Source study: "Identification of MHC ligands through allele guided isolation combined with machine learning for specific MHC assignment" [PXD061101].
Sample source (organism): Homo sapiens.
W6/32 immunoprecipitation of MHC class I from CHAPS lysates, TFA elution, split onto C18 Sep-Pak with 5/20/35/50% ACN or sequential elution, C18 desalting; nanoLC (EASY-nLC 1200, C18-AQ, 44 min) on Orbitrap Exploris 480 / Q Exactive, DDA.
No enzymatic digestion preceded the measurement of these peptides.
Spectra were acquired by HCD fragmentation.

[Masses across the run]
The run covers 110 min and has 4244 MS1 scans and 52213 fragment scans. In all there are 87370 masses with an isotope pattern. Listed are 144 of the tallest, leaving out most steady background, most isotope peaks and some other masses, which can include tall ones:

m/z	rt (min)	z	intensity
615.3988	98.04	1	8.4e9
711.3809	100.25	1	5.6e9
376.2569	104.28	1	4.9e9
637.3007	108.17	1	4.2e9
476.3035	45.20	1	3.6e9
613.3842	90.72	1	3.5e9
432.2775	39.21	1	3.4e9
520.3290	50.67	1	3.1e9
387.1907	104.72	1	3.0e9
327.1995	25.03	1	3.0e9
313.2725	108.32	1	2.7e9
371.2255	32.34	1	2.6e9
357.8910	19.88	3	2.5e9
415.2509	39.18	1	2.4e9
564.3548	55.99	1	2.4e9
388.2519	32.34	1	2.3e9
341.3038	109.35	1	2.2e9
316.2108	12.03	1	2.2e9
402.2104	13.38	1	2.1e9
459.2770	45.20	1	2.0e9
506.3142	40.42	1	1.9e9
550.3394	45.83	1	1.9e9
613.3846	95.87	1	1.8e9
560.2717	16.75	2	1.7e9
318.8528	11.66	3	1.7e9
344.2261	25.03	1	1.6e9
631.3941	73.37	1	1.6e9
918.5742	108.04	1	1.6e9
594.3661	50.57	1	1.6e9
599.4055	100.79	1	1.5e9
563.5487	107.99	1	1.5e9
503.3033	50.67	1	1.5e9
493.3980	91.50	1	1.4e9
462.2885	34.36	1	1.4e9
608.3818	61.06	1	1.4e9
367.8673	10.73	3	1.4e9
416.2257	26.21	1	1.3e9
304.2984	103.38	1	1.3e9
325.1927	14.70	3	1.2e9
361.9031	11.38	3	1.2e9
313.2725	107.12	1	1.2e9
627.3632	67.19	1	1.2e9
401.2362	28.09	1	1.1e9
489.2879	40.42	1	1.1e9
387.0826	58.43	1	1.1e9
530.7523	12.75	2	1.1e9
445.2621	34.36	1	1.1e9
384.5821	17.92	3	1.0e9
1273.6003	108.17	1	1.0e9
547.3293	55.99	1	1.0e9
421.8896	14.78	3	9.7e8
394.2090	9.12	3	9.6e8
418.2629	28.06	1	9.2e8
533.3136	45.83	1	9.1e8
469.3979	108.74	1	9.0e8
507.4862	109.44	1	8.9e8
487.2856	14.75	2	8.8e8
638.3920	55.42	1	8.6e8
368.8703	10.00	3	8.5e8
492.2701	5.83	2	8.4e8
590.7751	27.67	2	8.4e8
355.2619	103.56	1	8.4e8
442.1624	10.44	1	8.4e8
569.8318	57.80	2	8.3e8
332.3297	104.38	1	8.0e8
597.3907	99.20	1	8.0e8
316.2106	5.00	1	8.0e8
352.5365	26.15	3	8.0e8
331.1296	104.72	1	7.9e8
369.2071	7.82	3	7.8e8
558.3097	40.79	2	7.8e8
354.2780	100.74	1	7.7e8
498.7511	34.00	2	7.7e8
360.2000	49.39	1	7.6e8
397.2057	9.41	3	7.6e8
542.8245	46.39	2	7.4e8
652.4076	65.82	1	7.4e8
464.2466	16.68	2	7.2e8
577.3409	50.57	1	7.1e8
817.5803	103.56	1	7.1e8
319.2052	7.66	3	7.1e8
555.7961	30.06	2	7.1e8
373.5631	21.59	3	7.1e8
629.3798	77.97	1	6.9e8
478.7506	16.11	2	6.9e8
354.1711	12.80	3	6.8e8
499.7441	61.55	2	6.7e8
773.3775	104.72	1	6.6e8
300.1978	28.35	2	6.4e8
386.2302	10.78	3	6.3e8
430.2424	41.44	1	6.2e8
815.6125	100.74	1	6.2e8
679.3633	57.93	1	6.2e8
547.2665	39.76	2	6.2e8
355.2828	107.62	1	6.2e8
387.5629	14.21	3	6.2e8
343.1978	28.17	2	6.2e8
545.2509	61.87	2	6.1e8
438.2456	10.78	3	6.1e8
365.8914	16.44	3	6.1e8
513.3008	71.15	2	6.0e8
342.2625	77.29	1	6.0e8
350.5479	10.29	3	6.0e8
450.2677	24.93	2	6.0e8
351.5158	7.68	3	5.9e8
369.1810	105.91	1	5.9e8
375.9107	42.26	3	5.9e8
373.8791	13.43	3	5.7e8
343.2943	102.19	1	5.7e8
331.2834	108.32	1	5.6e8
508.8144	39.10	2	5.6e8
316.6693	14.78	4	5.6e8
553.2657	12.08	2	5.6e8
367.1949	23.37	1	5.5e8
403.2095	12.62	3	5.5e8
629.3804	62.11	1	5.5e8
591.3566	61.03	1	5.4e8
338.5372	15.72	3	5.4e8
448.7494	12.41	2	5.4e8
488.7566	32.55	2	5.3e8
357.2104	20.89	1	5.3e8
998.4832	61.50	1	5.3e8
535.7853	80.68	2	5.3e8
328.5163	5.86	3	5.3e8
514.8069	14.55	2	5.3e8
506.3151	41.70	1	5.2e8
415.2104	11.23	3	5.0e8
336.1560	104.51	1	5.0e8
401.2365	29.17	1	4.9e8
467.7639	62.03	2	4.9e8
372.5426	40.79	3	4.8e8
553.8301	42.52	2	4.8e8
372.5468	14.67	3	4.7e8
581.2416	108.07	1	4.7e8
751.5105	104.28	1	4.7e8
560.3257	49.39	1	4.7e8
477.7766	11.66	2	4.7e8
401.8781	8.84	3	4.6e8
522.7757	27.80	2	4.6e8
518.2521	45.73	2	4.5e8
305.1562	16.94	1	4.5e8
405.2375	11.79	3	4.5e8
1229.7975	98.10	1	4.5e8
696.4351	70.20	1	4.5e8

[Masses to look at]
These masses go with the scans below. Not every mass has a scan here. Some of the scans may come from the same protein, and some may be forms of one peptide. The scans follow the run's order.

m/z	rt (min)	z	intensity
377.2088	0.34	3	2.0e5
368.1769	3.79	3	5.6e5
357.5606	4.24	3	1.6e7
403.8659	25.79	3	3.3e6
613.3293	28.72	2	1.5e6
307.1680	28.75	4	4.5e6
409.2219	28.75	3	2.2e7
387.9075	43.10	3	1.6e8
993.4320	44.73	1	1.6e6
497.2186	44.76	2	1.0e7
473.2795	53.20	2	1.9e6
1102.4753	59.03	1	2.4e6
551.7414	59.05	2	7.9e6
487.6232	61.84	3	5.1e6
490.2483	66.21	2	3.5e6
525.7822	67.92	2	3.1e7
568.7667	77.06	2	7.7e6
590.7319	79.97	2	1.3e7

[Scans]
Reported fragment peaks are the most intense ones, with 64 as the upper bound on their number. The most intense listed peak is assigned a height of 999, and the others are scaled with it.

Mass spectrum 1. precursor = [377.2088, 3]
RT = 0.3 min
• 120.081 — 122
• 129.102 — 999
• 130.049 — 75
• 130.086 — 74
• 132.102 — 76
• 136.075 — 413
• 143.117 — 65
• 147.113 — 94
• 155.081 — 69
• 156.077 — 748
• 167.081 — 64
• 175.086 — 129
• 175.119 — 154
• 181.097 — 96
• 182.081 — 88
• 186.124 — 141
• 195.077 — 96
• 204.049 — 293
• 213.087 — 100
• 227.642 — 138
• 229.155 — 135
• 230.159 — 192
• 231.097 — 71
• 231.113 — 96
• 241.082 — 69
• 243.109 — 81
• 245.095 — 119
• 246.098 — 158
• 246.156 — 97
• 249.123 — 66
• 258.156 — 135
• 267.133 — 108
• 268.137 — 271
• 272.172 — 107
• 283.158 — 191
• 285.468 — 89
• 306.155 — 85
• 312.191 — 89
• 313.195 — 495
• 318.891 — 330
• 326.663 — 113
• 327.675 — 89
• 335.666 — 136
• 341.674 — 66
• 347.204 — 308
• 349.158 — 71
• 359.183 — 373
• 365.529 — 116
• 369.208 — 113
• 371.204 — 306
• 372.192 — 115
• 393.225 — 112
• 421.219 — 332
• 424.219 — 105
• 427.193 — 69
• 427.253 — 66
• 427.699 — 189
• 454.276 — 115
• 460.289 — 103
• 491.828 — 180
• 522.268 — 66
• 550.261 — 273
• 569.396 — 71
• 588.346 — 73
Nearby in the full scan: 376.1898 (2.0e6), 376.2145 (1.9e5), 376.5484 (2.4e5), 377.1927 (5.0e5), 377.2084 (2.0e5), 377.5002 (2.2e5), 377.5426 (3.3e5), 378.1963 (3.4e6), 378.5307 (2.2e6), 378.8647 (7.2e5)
Suggested sequence: EFHKQITAR, probable, 90%
What each peak is:
mz,ion
347.204,y3
371.204,prec-H2O+++
175.119,y1
335.666,b5++
120.081,Imm-F
326.663,b5-H2O++
460.289,y4
246.156,y2
588.346,y5
249.123,a2
427.253,y7++

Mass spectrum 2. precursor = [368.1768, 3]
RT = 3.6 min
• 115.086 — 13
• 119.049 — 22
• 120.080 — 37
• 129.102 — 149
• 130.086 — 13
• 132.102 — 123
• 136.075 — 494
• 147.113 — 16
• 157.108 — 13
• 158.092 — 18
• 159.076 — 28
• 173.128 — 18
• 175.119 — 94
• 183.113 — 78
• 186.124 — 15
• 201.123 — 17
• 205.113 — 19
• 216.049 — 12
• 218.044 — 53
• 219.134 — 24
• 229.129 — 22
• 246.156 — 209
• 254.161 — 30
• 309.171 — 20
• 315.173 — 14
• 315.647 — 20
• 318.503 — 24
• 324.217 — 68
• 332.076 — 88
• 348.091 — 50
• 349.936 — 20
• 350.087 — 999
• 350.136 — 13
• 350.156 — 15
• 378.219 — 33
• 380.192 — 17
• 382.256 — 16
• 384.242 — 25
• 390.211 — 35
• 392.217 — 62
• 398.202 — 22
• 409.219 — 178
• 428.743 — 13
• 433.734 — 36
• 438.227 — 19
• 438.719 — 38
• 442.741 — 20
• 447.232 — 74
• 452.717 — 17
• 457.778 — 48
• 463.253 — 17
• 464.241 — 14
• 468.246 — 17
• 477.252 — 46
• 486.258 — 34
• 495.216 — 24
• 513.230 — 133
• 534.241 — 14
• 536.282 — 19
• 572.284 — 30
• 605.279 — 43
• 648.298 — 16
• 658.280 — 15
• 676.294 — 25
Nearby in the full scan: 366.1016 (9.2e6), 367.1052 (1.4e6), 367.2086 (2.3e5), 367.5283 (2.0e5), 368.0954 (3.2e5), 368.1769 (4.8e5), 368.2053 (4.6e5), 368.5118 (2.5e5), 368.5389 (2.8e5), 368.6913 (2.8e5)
Suggested sequence: EGKTDYYAR, probable, 90%
What each peak is:
mz,ion
136.075,Imm-Y
246.156,y2
409.219,y3
513.230,b5-H2O
175.119,y1
572.284,y4
159.076,a2
676.294,b6-H2O
398.202,b4-H2O
229.129,y2-NH3
205.113,y3++
158.092,y1-NH3
157.108,y1-H2O

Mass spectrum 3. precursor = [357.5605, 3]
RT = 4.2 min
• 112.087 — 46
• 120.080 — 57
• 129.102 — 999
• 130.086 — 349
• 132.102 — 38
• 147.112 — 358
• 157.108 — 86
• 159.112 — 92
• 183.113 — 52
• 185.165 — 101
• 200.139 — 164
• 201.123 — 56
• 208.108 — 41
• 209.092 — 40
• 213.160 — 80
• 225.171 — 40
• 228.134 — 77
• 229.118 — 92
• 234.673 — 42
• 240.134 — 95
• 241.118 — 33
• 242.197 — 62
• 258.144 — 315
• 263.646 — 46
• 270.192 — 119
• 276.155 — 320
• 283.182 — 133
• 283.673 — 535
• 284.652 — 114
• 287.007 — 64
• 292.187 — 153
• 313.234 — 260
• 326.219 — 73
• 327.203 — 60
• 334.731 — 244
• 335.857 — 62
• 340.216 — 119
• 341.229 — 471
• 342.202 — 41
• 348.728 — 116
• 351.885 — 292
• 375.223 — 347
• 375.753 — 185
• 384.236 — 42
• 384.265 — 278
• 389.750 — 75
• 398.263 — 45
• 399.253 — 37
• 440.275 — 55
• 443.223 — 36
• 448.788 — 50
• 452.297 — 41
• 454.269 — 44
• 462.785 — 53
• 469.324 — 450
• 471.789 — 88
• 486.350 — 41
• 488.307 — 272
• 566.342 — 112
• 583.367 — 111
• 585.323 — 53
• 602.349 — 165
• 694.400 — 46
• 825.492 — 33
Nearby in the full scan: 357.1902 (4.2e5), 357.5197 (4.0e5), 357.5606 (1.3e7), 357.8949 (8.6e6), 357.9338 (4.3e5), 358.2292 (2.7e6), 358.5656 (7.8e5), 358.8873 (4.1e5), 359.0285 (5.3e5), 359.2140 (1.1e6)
Suggested sequence: RIAKNLVEK, favoured, 75%; or RLAKNLVEK, outside chance, 20%
What each peak is (first sequence):
mz,ion
129.102,y1-H2O
283.673,b5-NH3++
341.229,b3
469.324,b4
147.112,y1
130.086,y1-NH3
375.223,y3
276.155,y2
258.144,y2-H2O
351.885,prec-NH3+++
488.307,y4
313.234,a3
602.349,y5
200.139,int. AK
292.187,b5++
283.182,b5-H2O++
270.192,b2
340.216,b6-NH3++
348.728,b6++
566.342,b5-NH3
583.367,b5
185.165,int. LV-CO
229.118,int. VE
213.160,int. LV
228.134,int. NL
389.750,b7-NH3++
242.197,a2
327.203,int. NLV
201.123,int. VE-CO
585.323,y5-NH3
462.785,b8++
112.087,Imm-R-NH3
398.263,b7++
454.269,b8-NH3++
342.202,int. LVE
452.297,b4-NH3

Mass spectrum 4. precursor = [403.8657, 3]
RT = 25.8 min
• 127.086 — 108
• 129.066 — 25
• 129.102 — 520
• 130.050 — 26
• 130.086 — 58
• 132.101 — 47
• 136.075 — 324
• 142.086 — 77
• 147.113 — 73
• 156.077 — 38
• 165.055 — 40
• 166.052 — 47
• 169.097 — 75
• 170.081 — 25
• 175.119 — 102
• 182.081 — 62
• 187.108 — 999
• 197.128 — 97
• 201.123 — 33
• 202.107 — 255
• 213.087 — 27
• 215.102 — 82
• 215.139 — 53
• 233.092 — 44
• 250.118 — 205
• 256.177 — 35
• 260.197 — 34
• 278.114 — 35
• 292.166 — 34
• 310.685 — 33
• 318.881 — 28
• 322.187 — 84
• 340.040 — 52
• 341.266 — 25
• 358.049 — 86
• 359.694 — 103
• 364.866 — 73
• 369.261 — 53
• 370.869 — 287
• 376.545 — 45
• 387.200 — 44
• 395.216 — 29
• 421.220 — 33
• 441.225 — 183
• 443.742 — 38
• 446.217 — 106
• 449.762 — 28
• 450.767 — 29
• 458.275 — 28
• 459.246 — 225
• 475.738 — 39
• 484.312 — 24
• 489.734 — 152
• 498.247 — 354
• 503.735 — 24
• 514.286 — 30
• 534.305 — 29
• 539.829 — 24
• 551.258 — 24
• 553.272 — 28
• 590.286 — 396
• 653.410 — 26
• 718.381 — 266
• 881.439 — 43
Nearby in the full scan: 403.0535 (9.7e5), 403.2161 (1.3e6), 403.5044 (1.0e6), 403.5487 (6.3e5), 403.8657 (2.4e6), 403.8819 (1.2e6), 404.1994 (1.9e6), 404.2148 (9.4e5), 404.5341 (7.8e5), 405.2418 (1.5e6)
Suggested sequence: DVNYKMHFR, secure, 99%
What each peak is:
mz,ion
187.108,a2
590.286,y4
498.247,y7++
136.075,Imm-Y
718.381,y5
459.246,y3
250.118,int. NY-CO
441.225,y6++
489.734,y7-NH3++
359.694,y5++
175.119,y1
322.187,y2
215.102,b2
881.439,y6
278.114,int. NY
292.166,int. YK

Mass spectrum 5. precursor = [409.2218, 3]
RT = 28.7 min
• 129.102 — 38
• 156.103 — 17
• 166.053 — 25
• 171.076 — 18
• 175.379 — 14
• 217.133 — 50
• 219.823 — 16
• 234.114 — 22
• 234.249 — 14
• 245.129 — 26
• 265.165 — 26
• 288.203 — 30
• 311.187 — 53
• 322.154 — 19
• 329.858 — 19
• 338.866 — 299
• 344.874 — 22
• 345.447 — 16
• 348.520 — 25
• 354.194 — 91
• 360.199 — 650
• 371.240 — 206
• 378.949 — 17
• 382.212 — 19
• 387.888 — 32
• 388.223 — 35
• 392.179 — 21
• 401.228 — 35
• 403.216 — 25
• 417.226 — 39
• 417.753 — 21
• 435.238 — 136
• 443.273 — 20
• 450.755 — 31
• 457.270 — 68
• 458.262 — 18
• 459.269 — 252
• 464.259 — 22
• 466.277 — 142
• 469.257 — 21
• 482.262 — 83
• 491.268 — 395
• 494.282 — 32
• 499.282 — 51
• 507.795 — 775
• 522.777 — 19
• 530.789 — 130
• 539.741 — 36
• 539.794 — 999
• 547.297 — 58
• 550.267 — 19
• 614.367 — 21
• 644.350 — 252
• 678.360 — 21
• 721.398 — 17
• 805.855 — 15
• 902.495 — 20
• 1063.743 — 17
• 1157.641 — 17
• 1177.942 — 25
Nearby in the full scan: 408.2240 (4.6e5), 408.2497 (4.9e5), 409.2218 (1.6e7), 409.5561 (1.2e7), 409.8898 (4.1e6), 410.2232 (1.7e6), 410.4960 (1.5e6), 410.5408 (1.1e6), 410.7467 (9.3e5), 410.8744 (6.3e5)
Suggested sequence: FPFRKDLRM(ox), secure, 99%
What each peak is:
mz,ion
539.794,y8++
507.795,y8-CH4SO++
360.199,y8+++
491.268,y7++
459.269,y7-CH4SO++
644.350,int. PFRKD
371.240,y3-CH4SO
435.238,y3
530.789,y8-H2O++
482.262,y7-H2O++
547.297,int. FRKD
217.133,a2
417.226,y3-H2O
388.223,prec-CH4SO+++ 13C
401.228,int. PFR
387.888,prec-CH4SO+++
245.129,b2
166.053,y1
403.216,prec-H2O+++
678.360,y5
550.267,y4
322.154,y2

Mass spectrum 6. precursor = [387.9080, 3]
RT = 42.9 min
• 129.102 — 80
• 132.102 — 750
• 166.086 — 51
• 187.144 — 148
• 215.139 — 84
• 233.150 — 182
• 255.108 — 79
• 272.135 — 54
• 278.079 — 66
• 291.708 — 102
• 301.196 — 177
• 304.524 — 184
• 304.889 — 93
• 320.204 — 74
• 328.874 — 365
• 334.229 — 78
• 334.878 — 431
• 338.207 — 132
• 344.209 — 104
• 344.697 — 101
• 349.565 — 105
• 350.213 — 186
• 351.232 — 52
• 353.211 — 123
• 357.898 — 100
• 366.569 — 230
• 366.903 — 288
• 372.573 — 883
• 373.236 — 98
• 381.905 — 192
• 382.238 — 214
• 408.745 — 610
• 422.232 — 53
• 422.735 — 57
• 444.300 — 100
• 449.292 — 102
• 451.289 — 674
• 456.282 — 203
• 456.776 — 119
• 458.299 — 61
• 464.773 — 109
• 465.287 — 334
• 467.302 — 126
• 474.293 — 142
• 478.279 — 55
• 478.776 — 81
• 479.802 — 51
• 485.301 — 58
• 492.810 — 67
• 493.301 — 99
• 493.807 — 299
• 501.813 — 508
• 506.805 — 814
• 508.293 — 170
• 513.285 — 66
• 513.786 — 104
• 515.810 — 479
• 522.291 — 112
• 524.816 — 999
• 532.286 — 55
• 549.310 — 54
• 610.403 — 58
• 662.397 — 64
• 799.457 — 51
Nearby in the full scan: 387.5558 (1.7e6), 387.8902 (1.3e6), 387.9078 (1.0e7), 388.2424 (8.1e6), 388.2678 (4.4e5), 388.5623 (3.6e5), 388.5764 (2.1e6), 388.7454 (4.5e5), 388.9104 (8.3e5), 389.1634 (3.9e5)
Suggested sequence: DRFLRKITI, secure, 99%
What each peak is:
mz,ion
506.805,b8-H2O++
132.102,y1
408.745,b6++
515.810,b8++
465.287,b7++
382.238,prec-H2O+++ 13C
456.282,b7-H2O++
381.905,prec-H2O+++
233.150,y2
456.776,b7-NH3++
349.565,y8+++
344.697,b5++
215.139,y2-H2O
255.108,b2-NH3
532.286,b4
272.135,b2
799.457,b6-NH3

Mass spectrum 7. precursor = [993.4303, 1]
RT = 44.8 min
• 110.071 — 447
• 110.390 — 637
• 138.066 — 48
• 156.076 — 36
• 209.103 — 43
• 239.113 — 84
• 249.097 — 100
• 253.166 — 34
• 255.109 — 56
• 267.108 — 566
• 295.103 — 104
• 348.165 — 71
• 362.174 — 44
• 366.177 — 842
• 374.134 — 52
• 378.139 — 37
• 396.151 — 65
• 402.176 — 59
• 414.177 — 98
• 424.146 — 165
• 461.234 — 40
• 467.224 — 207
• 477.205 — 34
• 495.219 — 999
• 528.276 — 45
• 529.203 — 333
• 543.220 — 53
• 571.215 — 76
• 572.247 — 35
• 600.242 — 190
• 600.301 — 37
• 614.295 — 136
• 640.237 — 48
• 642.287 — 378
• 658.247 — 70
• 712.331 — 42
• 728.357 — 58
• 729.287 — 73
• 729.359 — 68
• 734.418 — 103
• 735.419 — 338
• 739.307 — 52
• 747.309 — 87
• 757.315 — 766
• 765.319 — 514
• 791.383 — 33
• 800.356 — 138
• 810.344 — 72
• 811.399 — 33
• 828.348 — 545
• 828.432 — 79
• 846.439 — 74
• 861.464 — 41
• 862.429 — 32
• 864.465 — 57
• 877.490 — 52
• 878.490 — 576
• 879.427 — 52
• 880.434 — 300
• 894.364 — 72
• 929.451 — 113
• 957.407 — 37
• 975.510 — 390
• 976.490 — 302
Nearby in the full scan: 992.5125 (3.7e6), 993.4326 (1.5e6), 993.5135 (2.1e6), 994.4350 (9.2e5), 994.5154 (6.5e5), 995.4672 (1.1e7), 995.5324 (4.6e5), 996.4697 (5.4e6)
Suggested sequence: VEHEFDAF, secure, 99%
What each peak is:
mz,ion
495.219,b4
366.177,b3
757.315,b6
267.108,int. EH
828.348,b7
765.319,y6
110.071,Imm-H
642.287,b5
529.203,int. HEFD
467.224,a4
800.356,a7
614.295,a5
249.097,int. EH-H2O
414.177,int. HEF
747.309,y6-H2O
239.113,int. EH-CO
810.344,b7-H2O
894.364,y7
396.151,int. EHE
543.220,int. EHEF
739.307,b6-H2O
378.139,int. EHE-H2O
477.205,b4-H2O

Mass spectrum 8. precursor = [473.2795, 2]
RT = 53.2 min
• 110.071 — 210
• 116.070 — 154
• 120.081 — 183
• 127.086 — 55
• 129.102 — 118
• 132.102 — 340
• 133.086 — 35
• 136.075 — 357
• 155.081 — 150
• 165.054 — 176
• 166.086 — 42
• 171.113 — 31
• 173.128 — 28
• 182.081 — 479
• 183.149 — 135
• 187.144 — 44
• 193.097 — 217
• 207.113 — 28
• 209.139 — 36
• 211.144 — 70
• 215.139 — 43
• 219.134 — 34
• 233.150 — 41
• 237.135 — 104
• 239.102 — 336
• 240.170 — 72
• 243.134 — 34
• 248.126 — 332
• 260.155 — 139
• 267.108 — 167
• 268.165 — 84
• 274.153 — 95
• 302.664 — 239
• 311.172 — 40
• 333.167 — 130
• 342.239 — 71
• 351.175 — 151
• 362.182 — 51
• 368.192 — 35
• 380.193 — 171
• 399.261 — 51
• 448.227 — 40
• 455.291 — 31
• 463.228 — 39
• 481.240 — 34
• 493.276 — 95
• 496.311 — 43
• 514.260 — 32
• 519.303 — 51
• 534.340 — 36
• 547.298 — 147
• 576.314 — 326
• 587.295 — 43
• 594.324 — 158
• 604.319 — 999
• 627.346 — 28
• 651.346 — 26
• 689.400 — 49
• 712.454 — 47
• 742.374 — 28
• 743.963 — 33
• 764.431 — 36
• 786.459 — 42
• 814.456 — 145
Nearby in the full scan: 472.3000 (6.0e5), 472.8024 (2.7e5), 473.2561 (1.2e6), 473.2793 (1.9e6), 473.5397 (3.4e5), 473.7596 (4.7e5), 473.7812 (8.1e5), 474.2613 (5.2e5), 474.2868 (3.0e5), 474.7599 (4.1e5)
Suggested sequence: HVNPVGPLL, secure, 99%
What each peak is:
mz,ion
604.319,b6
132.102,y1
302.664,b6++
110.071,Imm-H
351.175,b3
547.298,b5
814.456,b8
333.167,b3-H2O
237.135,b2
274.153,b5++
268.165,int. GPL
342.239,y3
519.303,a5
399.261,y4
587.295,b6-NH3
786.459,a8
448.227,b4
311.172,int. VNP
209.139,a2
368.192,int. NPVG

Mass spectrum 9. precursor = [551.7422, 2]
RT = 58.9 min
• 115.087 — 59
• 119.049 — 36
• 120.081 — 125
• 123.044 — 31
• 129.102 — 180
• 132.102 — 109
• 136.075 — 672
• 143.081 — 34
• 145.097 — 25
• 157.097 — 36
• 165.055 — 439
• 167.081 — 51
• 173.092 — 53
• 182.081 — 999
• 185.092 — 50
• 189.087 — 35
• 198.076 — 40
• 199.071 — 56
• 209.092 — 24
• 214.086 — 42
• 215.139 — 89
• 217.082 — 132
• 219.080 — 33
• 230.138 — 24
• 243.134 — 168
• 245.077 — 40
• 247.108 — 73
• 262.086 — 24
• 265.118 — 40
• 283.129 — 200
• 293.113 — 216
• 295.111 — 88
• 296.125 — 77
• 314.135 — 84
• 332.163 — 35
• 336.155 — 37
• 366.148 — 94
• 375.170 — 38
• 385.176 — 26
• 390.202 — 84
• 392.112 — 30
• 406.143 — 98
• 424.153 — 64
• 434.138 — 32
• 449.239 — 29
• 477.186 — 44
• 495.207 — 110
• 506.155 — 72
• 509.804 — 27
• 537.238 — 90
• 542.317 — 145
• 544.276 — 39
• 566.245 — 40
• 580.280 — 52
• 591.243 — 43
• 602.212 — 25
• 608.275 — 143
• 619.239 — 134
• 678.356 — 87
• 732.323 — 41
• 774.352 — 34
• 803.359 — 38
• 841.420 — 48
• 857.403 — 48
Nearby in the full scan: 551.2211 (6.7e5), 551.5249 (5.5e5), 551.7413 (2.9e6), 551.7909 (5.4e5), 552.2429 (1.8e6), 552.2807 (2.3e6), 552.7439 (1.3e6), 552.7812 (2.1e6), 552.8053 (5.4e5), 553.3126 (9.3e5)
Suggested sequence: IEFM(ox)APSEY, secure, 99%
What each peak is:
mz,ion
182.081,y1
136.075,Imm-Y
293.113,y2-H2O
243.134,b2
608.275,b5
217.082,int. SE
120.081,Imm-F
495.207,y4
406.143,int. EFM(ox)-H2O
366.148,int. FM(ox)A
537.238,b4
215.139,a2
295.111,int. FM(ox)
314.135,int. PSE
390.202,b3
296.125,int. PSE-H2O
424.153,int. EFM(ox)
199.071,int. SE-H2O
580.280,a5
167.081,int. PS-H2O
185.092,int. PS
857.403,b8-CH4SO
566.245,y5
544.276,b5-CH4SO
157.097,int. PS-CO
189.087,int. SE-CO
774.352,b7-H2O
219.080,int. M(ox)A

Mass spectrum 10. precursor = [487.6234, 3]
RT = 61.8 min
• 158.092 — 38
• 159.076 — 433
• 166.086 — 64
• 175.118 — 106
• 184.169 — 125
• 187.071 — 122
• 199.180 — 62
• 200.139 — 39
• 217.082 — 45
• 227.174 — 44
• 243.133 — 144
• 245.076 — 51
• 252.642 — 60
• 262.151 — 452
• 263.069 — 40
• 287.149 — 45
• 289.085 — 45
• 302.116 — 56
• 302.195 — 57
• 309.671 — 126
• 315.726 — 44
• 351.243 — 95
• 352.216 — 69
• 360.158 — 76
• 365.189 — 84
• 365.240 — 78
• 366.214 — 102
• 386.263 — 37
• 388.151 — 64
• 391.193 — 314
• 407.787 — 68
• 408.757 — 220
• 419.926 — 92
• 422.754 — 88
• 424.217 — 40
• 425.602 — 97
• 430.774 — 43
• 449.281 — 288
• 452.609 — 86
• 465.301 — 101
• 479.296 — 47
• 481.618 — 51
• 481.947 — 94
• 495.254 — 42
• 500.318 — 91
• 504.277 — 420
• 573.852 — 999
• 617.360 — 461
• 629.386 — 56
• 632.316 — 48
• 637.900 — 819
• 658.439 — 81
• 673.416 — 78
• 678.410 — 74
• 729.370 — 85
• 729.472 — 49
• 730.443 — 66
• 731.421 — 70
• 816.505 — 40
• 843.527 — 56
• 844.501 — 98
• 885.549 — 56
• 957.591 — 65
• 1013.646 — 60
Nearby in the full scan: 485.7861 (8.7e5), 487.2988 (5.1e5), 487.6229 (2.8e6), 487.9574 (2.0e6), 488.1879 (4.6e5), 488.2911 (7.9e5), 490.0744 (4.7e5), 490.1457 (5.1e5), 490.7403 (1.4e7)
Suggested sequence: DAKFRLILIESR, secure, 99%
What each peak is:
mz,ion
573.852,y9++
637.900,y10++
617.360,y5
262.151,y2
159.076,a2
504.277,y4
391.193,y3
449.281,y11+++
243.133,int. IE
309.671,b5++
187.071,b2
175.118,y1
366.214,b6++
844.501,b7
425.602,y10+++
481.947,prec-NH3+++
500.318,y8++
422.754,b7++
673.416,y11++
731.421,b6
730.443,y6
957.591,b8
199.180,int. LI-CO
252.642,y4++
629.386,y10-NH3++
843.527,y7
481.618,prec-H2O+++
479.296,b8++
217.082,int. ES
227.174,int. LI
816.505,a7
200.139,int. AK
158.092,y1-NH3

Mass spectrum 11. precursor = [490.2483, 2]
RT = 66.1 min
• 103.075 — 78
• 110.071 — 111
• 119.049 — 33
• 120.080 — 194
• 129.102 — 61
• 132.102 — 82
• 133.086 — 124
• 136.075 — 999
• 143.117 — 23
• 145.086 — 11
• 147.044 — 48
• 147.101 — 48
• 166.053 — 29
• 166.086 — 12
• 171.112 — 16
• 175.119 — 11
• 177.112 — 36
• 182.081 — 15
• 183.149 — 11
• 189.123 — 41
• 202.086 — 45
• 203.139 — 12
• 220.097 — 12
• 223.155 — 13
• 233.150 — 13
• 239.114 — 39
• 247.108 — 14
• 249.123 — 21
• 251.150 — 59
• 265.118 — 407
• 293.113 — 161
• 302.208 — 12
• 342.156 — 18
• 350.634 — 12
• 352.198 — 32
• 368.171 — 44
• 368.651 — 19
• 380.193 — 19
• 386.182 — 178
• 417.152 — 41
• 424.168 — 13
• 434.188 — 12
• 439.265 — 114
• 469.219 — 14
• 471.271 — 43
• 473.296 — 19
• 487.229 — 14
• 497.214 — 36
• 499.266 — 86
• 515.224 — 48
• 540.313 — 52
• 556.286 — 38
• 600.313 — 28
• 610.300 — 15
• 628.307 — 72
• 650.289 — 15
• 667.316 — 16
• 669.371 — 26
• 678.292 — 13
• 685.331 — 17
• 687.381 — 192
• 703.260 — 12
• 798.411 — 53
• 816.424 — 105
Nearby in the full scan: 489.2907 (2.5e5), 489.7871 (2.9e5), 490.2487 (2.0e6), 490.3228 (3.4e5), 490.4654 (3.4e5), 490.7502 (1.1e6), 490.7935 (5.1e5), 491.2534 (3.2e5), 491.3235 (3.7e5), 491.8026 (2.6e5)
Suggested sequence: YEFTHLGL, secure, 99%
What each peak is:
mz,ion
136.075,Imm-Y
265.118,a2
120.080,Imm-F
687.381,y6
386.182,int. FTH
293.113,b2
439.265,y4
110.071,Imm-H
816.424,y7
499.266,int. FTHL
132.102,y1
251.150,int. HL
798.411,y7-H2O
540.313,y5
515.224,int. EFTH
368.171,int. FTH-H2O
189.123,y2
239.114,int. TH
352.198,int. THL
669.371,y6-H2O
249.123,int. FT
171.112,y2-H2O
650.289,a5
223.155,int. HL-CO
678.292,b5
302.208,y3

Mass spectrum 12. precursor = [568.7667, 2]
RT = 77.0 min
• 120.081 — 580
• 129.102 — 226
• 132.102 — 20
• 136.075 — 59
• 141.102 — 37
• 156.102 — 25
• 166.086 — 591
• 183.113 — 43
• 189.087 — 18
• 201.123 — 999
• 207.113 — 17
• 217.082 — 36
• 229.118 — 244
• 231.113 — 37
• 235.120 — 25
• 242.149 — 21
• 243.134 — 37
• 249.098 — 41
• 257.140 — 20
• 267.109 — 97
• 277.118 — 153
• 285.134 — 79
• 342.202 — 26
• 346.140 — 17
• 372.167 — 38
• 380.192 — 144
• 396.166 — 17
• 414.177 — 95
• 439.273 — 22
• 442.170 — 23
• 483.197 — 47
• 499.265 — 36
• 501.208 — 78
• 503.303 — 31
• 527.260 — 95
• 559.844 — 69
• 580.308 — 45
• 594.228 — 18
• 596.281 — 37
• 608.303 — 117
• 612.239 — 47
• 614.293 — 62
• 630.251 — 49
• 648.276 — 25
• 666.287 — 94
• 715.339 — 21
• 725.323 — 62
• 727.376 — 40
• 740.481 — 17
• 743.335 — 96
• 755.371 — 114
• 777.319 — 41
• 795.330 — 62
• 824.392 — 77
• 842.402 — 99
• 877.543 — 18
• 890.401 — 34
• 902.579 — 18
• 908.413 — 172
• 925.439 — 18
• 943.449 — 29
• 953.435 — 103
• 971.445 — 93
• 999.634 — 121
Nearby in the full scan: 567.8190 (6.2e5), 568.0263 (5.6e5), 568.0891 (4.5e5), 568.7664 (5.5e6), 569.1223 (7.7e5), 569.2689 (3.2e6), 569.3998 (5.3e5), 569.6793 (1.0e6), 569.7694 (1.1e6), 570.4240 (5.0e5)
Suggested sequence: HFSELLDEF, secure, 99%
What each peak is:
mz,ion
166.086,y1
120.081,Imm-F
277.118,y2-H2O
953.435,b8-H2O
842.402,b7
971.445,b8
285.134,b2
501.208,b4
824.392,b7-H2O
614.293,b5
483.197,b4-H2O
727.376,b6
372.167,b3
596.281,b5-H2O
943.449,a8
342.202,int. LLD
257.140,a2

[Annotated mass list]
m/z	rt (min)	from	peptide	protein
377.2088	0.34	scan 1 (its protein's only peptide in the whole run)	EFHKQITAR	PTPMT1 (rests on one peptide)
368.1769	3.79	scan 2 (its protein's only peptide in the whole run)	EGKTDYYAR	RPL5 (rests on one peptide)
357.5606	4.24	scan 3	RIAKNLVEK (I or L uncertain)	GOLPH3L (or a close relative)
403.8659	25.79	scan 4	DVNYKMHFR	PTDSS1
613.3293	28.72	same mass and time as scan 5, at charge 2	FPFRKDLRM(ox)	RNGTT
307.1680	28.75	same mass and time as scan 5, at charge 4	FPFRKDLRM(ox)	RNGTT
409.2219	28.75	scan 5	FPFRKDLRM(ox)	RNGTT
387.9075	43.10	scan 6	DRFLRKITI	MTHFD1 (or a close relative)
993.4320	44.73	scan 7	VEHEFDAF	PAN2
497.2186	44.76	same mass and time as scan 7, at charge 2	VEHEFDAF	PAN2
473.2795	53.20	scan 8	HVNPVGPLL	PAN2
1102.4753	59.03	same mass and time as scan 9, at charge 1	IEFM(ox)APSEY	SEC24A
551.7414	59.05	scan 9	IEFM(ox)APSEY	SEC24A
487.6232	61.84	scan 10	DAKFRLILIESR	RPS13
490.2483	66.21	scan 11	YEFTHLGL	FMNL1
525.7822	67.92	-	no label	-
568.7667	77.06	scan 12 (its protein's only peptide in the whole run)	HFSELLDEF	CREB3L2 (rests on one peptide)
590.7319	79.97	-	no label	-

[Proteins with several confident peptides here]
- Scans 7 and 8: 2 peptides of PAN2-PAN3 deadenylation complex catalytic subunit PAN2 (PAN2, Q504Q3). These scans cover residues 228-235 and 325-333 of its 1202 residues.